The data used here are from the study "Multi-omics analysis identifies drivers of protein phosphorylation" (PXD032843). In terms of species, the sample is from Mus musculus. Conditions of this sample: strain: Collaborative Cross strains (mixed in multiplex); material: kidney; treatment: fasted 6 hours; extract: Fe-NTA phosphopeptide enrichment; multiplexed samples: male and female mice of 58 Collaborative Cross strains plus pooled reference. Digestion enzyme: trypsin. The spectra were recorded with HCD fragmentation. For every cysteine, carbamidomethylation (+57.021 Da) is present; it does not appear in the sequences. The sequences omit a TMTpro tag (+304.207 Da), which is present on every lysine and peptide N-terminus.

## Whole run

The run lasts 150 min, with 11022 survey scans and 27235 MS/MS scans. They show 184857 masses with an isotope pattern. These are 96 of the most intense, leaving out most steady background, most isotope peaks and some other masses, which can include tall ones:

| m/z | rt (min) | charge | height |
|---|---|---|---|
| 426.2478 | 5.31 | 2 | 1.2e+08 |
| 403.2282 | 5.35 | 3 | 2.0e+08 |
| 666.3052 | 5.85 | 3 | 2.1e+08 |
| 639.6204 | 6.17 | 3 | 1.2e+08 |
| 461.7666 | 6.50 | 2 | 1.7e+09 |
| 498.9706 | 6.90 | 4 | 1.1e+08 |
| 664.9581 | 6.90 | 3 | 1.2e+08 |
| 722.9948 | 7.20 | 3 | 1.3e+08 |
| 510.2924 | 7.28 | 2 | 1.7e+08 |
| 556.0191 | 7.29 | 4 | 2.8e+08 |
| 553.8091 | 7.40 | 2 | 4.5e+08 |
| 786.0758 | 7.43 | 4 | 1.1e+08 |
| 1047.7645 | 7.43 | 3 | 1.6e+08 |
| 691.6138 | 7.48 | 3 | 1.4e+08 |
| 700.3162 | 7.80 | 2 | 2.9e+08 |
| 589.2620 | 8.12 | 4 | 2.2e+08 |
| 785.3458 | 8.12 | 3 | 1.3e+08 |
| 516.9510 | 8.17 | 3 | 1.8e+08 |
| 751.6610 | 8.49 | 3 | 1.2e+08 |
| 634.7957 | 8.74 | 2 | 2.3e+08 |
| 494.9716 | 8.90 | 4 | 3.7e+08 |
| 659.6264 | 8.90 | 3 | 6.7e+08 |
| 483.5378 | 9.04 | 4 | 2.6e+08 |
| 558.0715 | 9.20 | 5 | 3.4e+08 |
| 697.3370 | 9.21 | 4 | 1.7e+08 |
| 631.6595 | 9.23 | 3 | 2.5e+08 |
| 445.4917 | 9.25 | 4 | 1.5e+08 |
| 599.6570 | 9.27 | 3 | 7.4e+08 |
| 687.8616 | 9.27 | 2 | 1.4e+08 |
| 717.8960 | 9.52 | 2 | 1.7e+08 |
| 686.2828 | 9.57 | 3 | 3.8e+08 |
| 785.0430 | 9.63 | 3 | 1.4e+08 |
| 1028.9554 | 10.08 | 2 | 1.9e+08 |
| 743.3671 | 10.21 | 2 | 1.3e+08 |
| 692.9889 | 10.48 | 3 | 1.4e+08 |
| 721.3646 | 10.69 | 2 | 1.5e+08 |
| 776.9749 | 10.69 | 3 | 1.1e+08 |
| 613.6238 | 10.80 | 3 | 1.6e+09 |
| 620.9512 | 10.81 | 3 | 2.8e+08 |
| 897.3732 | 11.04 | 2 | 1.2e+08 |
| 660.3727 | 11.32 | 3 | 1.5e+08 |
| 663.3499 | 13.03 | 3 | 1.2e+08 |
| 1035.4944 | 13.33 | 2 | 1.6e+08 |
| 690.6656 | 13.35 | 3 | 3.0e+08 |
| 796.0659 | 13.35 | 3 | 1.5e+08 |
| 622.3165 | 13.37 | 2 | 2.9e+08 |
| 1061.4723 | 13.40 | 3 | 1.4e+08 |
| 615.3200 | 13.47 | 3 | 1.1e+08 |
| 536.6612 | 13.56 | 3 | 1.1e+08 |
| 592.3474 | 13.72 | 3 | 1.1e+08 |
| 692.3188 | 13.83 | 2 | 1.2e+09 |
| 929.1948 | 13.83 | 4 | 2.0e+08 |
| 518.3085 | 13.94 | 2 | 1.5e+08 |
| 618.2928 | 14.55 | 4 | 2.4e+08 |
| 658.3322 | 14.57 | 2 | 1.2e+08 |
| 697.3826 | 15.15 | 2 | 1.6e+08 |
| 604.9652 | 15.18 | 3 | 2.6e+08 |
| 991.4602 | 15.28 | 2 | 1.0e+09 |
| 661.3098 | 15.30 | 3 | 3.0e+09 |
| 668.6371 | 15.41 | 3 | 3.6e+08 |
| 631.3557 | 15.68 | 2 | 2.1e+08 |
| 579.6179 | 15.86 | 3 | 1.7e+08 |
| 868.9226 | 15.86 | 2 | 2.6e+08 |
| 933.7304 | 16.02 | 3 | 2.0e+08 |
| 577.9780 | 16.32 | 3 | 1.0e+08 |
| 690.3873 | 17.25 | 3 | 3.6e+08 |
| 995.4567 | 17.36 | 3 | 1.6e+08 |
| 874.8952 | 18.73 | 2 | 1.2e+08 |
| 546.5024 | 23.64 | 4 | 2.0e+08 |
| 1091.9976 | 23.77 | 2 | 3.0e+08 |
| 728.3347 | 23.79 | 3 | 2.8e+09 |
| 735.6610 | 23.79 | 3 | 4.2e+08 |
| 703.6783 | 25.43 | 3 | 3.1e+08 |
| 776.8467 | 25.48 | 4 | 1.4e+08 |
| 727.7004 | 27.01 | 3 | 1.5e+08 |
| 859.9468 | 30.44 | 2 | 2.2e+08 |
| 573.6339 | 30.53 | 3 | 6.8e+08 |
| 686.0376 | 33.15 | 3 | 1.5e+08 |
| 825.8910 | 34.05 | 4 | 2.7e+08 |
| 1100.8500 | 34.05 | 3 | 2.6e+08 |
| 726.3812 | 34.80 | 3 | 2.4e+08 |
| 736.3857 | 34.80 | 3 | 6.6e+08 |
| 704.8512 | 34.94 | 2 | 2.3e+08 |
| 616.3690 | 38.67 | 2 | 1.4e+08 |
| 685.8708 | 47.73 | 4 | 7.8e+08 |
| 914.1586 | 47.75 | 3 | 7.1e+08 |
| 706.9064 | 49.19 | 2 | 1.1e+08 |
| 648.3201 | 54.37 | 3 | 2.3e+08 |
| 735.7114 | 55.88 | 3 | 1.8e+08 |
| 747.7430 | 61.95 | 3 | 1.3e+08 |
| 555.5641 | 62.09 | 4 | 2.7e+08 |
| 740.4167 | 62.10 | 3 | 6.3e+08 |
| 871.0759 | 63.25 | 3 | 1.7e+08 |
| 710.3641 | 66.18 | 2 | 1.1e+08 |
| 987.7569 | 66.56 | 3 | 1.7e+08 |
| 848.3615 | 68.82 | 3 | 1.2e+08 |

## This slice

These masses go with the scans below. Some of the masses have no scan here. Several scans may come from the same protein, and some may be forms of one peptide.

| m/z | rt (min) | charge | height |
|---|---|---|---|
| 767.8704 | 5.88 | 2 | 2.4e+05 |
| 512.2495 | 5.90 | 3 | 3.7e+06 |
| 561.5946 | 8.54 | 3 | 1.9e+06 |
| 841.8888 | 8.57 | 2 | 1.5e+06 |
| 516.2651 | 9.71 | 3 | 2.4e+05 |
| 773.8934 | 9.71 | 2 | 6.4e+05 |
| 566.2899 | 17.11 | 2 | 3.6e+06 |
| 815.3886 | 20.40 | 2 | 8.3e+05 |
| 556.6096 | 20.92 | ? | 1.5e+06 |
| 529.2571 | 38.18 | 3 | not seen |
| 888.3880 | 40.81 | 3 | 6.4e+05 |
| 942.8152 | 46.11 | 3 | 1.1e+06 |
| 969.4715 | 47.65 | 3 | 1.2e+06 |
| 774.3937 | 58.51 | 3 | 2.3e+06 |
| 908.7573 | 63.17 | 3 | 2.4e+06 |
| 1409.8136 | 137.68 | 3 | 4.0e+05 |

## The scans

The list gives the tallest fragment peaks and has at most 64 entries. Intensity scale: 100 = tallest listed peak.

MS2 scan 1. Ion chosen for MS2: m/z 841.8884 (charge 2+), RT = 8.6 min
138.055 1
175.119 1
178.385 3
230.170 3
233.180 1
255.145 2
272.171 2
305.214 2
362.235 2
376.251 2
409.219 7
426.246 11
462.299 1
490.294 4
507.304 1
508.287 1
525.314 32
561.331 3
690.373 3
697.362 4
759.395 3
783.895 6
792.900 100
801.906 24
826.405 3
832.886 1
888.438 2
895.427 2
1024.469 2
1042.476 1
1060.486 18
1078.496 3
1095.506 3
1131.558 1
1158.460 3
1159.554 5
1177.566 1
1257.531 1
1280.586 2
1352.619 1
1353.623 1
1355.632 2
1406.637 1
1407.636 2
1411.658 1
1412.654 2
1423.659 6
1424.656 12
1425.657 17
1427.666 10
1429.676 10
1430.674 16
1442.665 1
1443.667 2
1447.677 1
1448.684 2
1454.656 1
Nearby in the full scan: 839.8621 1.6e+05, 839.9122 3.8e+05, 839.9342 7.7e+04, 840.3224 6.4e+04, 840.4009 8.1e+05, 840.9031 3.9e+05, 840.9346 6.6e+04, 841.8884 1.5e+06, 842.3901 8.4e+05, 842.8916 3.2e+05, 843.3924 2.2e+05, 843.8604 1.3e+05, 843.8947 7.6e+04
Peak identities: 175.119 y1 +R | 272.171 y2 +P | 426.246 y4 +PG | 525.314 y5 +V | 697.362 y7 +GD | 826.405 y8 +E | 362.235 b1 +G | 490.294 b2 +Q | 561.331 b3 +A | 690.373 b4 +E | 1158.460 b8 | 1257.531 b9 +V | 255.145 y2-17 | 409.219 y4-17 | 508.287 y5-17 | 895.427 y9-98 | 1024.469 y10-98 | 1095.506 y11-98 | 759.395 b5-98 | 888.438 b6-98 | 1060.486 b8-98 | 1159.554 b9-98 | 462.299 a2 | 792.900 prec-98^2 | 832.886 prec-18^2 | 305.214 cleaved tag
Likeliest peptide: GQAES(+79.97)EGDVPGPR - 99%

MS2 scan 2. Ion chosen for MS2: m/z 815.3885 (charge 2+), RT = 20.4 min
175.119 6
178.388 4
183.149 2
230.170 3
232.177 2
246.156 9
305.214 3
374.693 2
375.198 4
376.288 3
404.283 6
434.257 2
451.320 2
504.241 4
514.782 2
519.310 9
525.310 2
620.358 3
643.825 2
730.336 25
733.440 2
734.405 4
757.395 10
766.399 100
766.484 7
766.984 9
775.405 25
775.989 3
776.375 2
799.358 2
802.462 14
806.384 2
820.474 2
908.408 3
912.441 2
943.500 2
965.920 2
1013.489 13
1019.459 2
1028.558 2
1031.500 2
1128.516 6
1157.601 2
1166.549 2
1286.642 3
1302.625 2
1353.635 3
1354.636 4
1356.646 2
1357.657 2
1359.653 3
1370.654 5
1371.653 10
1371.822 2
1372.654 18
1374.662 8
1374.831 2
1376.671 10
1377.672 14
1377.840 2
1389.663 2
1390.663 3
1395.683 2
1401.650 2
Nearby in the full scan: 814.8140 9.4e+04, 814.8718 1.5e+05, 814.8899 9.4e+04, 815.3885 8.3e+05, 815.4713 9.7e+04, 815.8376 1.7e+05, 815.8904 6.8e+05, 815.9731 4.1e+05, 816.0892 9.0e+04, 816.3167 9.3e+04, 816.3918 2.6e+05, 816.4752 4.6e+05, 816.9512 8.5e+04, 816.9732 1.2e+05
Peak identities: 175.119 y1 +R | 246.156 y2 +A | 375.198 y3 +E | 504.241 y4 +E | 730.336 y6 +PE | 404.283 b1 +V | 519.310 b2 +D | 620.358 b3 +T | 733.440 b4 +L | 799.358 y7-98 | 912.441 y8-98 | 1013.489 y9-98 | 1128.516 y10-98 | 802.462 b5-98 | 1028.558 b7-98 | 1157.601 b8-98 | 1286.642 b9-98 | 376.288 a1 | 766.399 prec-98^2 | 806.384 prec-18^2 | 305.214 cleaved tag
Likeliest peptide: VDTLS(+79.97)PEEEAR - 99%

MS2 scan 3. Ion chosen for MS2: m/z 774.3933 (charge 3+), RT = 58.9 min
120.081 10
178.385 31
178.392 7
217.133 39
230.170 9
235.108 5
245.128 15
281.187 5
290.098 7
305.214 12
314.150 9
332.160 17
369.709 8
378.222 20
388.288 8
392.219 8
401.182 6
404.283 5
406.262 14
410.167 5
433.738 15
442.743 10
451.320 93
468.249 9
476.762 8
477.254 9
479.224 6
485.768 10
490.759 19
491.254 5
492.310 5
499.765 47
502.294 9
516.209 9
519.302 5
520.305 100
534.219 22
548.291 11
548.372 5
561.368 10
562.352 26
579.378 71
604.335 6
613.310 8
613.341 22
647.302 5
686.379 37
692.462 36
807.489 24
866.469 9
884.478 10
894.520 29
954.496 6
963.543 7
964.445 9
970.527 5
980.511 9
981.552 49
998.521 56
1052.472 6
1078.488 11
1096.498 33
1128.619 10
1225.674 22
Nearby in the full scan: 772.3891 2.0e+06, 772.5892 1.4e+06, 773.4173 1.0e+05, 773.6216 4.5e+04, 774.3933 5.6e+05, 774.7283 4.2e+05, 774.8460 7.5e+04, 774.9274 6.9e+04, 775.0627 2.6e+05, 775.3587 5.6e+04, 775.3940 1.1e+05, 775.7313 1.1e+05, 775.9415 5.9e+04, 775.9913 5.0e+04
Peak identities: 451.320 y1 +K | 579.378 y2 +Q | 692.462 y3 +L | 807.489 y4 +D | 894.520 y5 +S | 981.552 y6 +S | 1128.619 y7 +F | 1225.674 y8 +P | 613.341 y8^2 | 406.262 b1 +T | 520.305 b2 +N | 1096.498 b7 | 561.368 y2-18 | 562.352 y2-17 | 963.543 y6-18 | 604.335 y8-18^2 | 502.294 b2-18 | 686.379 b4-98 | 884.478 b6-98 | 964.445 b6-18 | 998.521 b7-98 | 1078.488 b7-18 | 492.310 a2 | 217.133 int(PF-28) | 235.108 int(FS) | 245.128 int(PF) | 290.098 int(SSD) | 314.150 int(PFS-18) | 332.160 int(PFS) | 534.219 int(PFSSD) | 647.302 int(PFSSDL) | 120.081 immonium F | 305.214 cleaved tag
Likeliest peptide: TNPS(+79.97)PTNPFSSDLQK - 99%

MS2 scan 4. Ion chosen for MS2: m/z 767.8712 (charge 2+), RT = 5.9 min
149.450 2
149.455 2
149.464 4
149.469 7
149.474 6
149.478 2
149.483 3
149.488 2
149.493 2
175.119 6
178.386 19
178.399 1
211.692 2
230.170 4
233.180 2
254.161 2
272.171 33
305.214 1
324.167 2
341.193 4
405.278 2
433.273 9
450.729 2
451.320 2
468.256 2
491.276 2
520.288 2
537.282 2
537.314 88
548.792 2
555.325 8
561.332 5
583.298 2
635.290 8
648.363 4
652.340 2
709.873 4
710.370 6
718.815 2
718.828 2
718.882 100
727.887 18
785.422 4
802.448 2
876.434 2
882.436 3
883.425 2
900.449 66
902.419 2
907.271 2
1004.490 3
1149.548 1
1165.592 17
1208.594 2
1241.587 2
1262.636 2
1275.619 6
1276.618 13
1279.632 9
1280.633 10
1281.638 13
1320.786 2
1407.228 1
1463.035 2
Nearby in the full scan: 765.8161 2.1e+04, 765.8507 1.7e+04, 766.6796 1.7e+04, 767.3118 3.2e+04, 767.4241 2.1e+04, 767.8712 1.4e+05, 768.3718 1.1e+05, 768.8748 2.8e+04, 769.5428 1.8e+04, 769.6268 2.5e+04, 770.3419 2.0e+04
Peak identities: 175.119 y1 +R | 272.171 y2 +P | 635.290 y5 +PVS(+79.97) | 433.273 b1 +Q | 561.332 b2 +Q | 648.363 b3 +S | 785.422 b4 +H | 900.449 b5 +D | 450.729 b5^2 | 548.792 b7^2 +PV | 254.161 y2-18 | 341.193 y3-98 | 537.314 y5-98 | 652.340 y6-98 | 876.434 y8-98 | 1004.490 y9-98 | 882.436 b5-18 | 883.425 b5-17 | 1165.592 b8-98 | 583.298 b8-98^2 | 1262.636 b9-98 | 405.278 a1 | 718.882 prec-98^2 | 305.214 cleaved tag
Likeliest peptide: QQSHDPVS(+79.97)PR - 99%

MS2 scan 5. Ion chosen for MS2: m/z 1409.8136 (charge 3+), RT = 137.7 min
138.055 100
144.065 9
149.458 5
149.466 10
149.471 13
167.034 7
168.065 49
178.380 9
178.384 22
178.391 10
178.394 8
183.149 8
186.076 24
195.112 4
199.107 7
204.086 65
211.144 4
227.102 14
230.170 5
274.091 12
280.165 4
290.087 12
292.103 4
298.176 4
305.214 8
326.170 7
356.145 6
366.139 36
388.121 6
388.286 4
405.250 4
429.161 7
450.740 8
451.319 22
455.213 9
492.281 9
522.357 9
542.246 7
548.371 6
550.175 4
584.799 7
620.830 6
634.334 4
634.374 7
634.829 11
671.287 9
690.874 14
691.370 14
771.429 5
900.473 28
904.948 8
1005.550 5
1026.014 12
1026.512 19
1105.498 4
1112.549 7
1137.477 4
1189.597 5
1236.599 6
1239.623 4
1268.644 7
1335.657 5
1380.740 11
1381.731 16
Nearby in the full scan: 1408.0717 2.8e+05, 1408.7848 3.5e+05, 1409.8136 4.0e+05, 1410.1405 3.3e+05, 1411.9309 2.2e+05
Peak identities: -
Likeliest peptide: none found

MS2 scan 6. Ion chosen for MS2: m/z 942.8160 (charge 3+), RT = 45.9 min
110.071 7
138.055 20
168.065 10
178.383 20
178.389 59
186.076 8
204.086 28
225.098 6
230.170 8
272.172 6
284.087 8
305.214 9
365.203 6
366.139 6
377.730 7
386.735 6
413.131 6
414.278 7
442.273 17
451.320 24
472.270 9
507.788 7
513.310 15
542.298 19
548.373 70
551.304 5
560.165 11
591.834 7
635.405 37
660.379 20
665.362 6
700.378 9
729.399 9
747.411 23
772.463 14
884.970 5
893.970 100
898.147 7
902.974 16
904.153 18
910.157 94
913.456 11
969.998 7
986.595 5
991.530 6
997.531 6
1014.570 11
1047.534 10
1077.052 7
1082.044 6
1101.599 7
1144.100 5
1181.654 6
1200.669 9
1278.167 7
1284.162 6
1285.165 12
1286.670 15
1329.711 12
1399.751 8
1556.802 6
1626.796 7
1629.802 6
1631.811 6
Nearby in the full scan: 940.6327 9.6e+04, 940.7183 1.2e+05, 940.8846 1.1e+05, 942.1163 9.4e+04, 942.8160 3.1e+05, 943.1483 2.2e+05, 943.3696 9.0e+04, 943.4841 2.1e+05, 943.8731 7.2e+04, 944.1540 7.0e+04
Peak identities: 451.320 y1 +K | 548.373 y2 +P | 635.405 y3 +S | 772.463 y4 +H | 386.735 y4^2 | 986.595 y6 +TL | 442.273 b1 +H | 513.310 b2 +A | 660.379 b3 +F | 747.411 b4 +S | 472.270 b6^2 +PV | 1014.570 b7 +A | 507.788 b7^2 | 1101.599 b8 +S | 551.304 b8^2 | 1200.669 b9 +V | 1329.711 b10 +E | 665.362 b10^2 | 377.730 y4-18^2 | 1399.751 y11-98 | 700.378 y11-98^2 | 991.530 y17-98^2 | 1144.100 y20-98^2 | 729.399 b4-18 | 365.203 b4-18^2 | 542.298 b8-18^2 | 591.834 b9-18^2 | 1556.802 b13-98 | 1047.534 b18-98^2 | 414.278 a1 | 910.157 prec-98^3 | 225.098 int(HS) | 110.071 immonium H | 305.214 cleaved tag
Likeliest peptide: HAFSPVASVESAS(+79.97)GETLHSPK - 60% or HAFSPVASVES(+79.97)ASGETLHSPK - 30%

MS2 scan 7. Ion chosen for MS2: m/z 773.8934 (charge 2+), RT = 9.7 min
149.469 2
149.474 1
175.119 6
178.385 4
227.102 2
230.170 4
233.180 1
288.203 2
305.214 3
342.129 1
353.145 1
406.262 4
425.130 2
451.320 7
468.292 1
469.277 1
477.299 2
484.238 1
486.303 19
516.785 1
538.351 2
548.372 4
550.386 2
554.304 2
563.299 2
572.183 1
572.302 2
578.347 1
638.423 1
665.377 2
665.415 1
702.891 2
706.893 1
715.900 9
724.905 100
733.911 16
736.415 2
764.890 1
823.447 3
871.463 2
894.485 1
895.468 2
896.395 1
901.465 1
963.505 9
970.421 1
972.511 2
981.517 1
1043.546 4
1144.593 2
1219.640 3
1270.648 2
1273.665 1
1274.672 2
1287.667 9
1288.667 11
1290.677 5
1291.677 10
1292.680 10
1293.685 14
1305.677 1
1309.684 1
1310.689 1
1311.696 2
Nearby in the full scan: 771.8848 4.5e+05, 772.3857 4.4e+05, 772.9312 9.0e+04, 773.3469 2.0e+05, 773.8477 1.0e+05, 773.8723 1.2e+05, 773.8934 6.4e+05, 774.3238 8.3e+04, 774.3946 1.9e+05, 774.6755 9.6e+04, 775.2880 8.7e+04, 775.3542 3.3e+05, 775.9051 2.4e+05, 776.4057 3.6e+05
Peak identities: 175.119 y1 +R | 288.203 y2 +L | 486.303 y4 +PT | 406.262 b1 +T | 477.299 b2 +A | 578.347 b3 +T | 665.377 b4 +S | 736.415 b5 +A | 823.447 b6 +S | 894.485 b7 +A | 468.292 y4-18 | 469.277 y4-17 | 871.463 y9-98 | 972.511 y10-98 | 1043.546 y11-98 | 963.505 b8-98 | 724.905 prec-98^2 | 764.890 prec-18^2 | 305.214 cleaved tag
Likeliest peptide: TATSASAS(+79.97)PTLR - 99%

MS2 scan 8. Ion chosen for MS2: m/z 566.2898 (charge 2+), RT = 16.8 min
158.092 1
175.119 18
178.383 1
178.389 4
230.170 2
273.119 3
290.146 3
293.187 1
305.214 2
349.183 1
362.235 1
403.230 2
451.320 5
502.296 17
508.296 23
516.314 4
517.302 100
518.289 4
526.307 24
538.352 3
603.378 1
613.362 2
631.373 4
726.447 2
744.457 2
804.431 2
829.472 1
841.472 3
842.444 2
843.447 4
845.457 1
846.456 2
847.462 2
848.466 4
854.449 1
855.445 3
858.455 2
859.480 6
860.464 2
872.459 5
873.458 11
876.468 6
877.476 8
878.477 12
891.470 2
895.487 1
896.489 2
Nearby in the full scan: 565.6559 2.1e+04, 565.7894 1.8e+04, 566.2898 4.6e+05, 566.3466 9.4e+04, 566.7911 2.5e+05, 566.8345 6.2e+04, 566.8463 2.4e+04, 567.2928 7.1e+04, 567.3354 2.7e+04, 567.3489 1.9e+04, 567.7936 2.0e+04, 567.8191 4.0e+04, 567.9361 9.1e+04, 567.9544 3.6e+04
Peak identities: 175.119 y1 +R | 290.146 y2 +D | 403.230 y3 +L | 516.314 y4 +L | 362.235 b1 +G | 158.092 y1-17 | 273.119 y2-17 | 518.289 b3-98 | 631.373 b4-98 | 744.457 b5-98 | 859.480 b6-98 | 517.302 prec-98^2 | 305.214 cleaved tag
Likeliest peptide: GSS(+79.97)LLDR - 60% or GS(+79.97)SLLDR - 30%

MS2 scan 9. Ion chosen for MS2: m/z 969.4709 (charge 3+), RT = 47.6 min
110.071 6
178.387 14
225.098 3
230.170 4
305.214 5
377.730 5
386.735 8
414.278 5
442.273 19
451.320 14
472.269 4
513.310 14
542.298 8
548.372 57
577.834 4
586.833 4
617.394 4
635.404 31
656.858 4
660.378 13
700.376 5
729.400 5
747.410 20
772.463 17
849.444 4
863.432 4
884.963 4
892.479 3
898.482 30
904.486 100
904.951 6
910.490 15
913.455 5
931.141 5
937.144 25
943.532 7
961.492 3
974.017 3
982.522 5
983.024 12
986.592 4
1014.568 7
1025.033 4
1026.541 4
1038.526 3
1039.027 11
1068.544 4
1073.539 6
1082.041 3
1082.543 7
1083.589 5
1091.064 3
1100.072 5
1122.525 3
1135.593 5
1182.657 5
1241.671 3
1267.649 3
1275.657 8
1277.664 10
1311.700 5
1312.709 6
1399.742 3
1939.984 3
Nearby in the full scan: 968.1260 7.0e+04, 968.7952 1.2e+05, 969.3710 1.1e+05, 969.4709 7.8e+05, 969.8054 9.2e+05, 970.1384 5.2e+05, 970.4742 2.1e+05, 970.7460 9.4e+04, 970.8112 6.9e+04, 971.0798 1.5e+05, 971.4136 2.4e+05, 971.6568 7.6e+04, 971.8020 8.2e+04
Peak identities: 451.320 y1 +K | 548.372 y2 +P | 635.404 y3 +S | 772.463 y4 +H | 386.735 y4^2 | 986.592 y6 +TL | 586.833 y8^2 +GE | 442.273 b1 +H | 513.310 b2 +A | 660.378 b3 +F | 747.410 b4 +S | 943.532 b6 +PV | 472.269 b6^2 | 1014.568 b7 +A | 617.394 y3-18 | 377.730 y4-18^2 | 1241.671 y9-98 | 1312.709 y10-98 | 656.858 y10-98^2 | 1399.742 y11-98 | 700.376 y11-98^2 | 729.400 b4-18 | 1083.589 b8-98 | 542.298 b8-98^2 | 1182.657 b9-98 | 1311.700 b10-98 | 414.278 a1 | 225.098 int(HS) | 110.071 immonium H | 305.214 cleaved tag
Likeliest peptide: HAFSPVAS(+79.97)VESAS(+79.97)GETLHSPK - 95%

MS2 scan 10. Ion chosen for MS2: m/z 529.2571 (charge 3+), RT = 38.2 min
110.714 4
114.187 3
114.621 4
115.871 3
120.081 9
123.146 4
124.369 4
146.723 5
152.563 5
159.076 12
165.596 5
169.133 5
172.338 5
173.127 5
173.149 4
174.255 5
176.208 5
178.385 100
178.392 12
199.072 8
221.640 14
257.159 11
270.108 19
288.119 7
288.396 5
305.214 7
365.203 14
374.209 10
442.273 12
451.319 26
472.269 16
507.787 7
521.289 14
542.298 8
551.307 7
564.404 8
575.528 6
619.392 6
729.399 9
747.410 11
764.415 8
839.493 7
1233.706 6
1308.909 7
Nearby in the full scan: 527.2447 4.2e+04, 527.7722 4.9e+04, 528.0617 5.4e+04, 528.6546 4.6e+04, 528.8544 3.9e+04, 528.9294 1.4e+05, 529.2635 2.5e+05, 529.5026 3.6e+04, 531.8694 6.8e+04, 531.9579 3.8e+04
Compared with scan 9, the neutral mass is about 1320.64 Da lighter. Shared peaks include that scan's b1, b4 and b6^2.
Peak identities: 442.273 b1 +H | 221.640 b1^2 | 257.159 b2^2 +A | 747.410 b4 +FS | 374.209 b4^2 | 472.269 b6^2 +PV | 507.787 b7^2 +A | 551.307 b8^2 +S | 159.076 y2-98 | 288.119 y3-98 | 729.399 b4-18 | 365.203 b4-18^2 | 542.298 b8-18^2 | 120.081 immonium F | 305.214 cleaved tag
Likeliest peptide: HAFSPVASVES(+79.97)A - 60% or HAFSPVAS(+79.97)VESA - 35%

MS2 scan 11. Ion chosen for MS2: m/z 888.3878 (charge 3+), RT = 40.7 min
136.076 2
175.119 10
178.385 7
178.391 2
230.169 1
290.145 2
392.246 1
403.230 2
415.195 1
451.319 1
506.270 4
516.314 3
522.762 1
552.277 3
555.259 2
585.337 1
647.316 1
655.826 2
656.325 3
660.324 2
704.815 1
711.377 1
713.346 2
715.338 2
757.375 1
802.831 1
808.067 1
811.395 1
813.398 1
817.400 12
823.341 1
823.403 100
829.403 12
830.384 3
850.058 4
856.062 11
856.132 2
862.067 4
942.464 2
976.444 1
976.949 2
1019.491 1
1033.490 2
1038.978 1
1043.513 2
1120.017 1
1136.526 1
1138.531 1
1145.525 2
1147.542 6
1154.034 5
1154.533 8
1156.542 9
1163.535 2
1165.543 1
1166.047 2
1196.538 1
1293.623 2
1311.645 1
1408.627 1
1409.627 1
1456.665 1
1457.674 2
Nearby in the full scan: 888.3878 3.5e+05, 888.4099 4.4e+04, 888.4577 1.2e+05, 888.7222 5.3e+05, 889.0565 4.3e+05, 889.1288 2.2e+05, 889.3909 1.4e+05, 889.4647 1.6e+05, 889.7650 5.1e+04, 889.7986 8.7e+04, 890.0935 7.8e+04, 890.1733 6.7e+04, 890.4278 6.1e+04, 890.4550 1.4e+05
Peak identities: 175.119 y1 +R | 290.145 y2 +D | 403.230 y3 +L | 516.314 y4 +L | 392.246 b1 +S | 552.277 b2 +C | 715.338 b3 +Y | 942.464 b5 +NL | 1043.513 b6 +T | 1456.665 b10 | 585.337 y5-98 | 555.259 y10-98^2 | 1408.627 y13-98 | 704.815 y13-98^2 | 136.076 immonium Y | 1409.627 y13-98 13C | 1457.674 b10 13C
Likeliest peptide: SCYNLTNPSDS(+79.97)GRGSS(+79.97)LLDR - 45% or SCYNLTNPSDSGRGS(+79.97)S(+79.97)LLDR - 40% or SCYNLTNPSDS(+79.97)GRGS(+79.97)SLLDR - 10%

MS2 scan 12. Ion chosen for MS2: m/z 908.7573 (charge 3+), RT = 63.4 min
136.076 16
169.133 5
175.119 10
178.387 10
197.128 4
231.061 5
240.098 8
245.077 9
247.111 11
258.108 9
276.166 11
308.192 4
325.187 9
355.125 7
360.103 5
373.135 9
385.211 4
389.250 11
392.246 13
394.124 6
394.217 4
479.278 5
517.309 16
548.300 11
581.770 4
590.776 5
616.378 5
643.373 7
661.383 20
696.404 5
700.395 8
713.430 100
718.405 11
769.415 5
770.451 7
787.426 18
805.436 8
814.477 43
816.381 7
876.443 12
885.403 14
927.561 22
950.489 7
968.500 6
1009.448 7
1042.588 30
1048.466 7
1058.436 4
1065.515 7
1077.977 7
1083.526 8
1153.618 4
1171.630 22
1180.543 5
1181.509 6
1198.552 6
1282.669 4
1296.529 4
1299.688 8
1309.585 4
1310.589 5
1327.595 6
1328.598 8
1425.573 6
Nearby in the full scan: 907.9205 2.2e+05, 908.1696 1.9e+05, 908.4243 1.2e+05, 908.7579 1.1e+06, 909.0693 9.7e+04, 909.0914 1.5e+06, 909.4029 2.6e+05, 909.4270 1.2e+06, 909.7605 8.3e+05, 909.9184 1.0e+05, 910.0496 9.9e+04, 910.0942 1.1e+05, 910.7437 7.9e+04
Peak identities: 175.119 y1 +R | 276.166 y2 +T | 389.250 y3 +L | 517.309 y4 +Q | 616.378 y5 +V | 713.430 y6 +P | 814.477 y7 +T | 927.561 y8 +L | 1042.588 y9 +D | 1171.630 y10 +E | 1299.688 y11 +Q | 392.246 b1 +S | 479.278 b2 +S | 816.381 b5 +S(+79.97)LG | 1181.509 b8 +SYD | 1296.529 b9 +D | 1425.573 b10 +E | 696.404 y6-17 | 1153.618 y10-18 | 1282.669 y11-17 | 548.300 b3-98 | 661.383 b4-98 | 718.405 b5-98 | 805.436 b6-98 | 885.403 b6-18 | 968.500 b7-98 | 1048.466 b7-18 | 1083.526 b8-98 | 1198.552 b9-98 | 1327.595 b10-98 | 169.133 int(PV-28) | 197.128 int(PV) | 231.061 int(DD) | 240.098 int(EQ-18) | 245.077 int(DE) | 258.108 int(EQ) | 325.187 int(PVQ) | 355.125 int(DEQ-18) | 360.103 int(DDE) | 373.135 int(DEQ) | 394.124 int(YDD) | 136.076 immonium Y | 1328.598 b10-98 13C
Likeliest peptide: SSS(+79.97)LGSYDDEQEDLTPVQLTR - 98%

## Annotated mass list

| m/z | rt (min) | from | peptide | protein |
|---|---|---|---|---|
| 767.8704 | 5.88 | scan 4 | QQSHDPVS(+79.97)PR | Wac |
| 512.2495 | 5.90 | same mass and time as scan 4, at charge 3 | QQSHDPVS(+79.97)PR | Wac |
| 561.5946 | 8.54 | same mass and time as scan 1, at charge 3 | GQAES(+79.97)EGDVPGPR | Cgref1 |
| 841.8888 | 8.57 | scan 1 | GQAES(+79.97)EGDVPGPR | Cgref1 |
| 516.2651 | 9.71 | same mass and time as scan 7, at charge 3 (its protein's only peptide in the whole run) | TATSASAS(+79.97)PTLR | Dnajc6 (rests on one peptide) |
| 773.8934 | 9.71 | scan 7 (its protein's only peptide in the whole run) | TATSASAS(+79.97)PTLR | Dnajc6 (rests on one peptide) |
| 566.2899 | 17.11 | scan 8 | GSS(+79.97)LLDR (site uncertain) | Ttc7b (or a close relative) |
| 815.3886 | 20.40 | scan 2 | VDTLS(+79.97)PEEEAR | Cgref1 |
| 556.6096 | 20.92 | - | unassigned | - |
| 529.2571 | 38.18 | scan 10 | HAFSPVASVES(+79.97)A (site uncertain) | Ahsg |
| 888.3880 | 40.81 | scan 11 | SCYNLTNPSDS(+79.97)GRGSS(+79.97)LLDR (site uncertain) | Ttc7b |
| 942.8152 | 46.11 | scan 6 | HAFSPVASVESAS(+79.97)GETLHSPK (site uncertain) | Ahsg |
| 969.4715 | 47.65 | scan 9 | HAFSPVAS(+79.97)VESAS(+79.97)GETLHSPK | Ahsg |
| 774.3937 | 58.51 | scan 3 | TNPS(+79.97)PTNPFSSDLQK | Numb |
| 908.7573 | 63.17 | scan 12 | SSS(+79.97)LGSYDDEQEDLTPVQLTR | Fam13a |
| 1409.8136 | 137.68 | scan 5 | unassigned | - |

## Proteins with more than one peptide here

- Scans 1 and 2: 2 peptides of Cell growth regulator with EF hand domain protein 1 (Cgref1, Q8R1U2). These scans cover residues 213-236 of its 281 residues.
- Scans 6, 9 and 10: 2 peptides of Alpha-2-HS-glycoprotein (Ahsg, P29699). These scans cover residues 302-322 of its 345 residues.
- Scans 8 and 11: 2 peptides of Tetratricopeptide repeat protein 7B (Ttc7b, E9Q6P5). These scans cover residues 615-634 of its 843 residues. 1 of the peptides could also come from a close relative.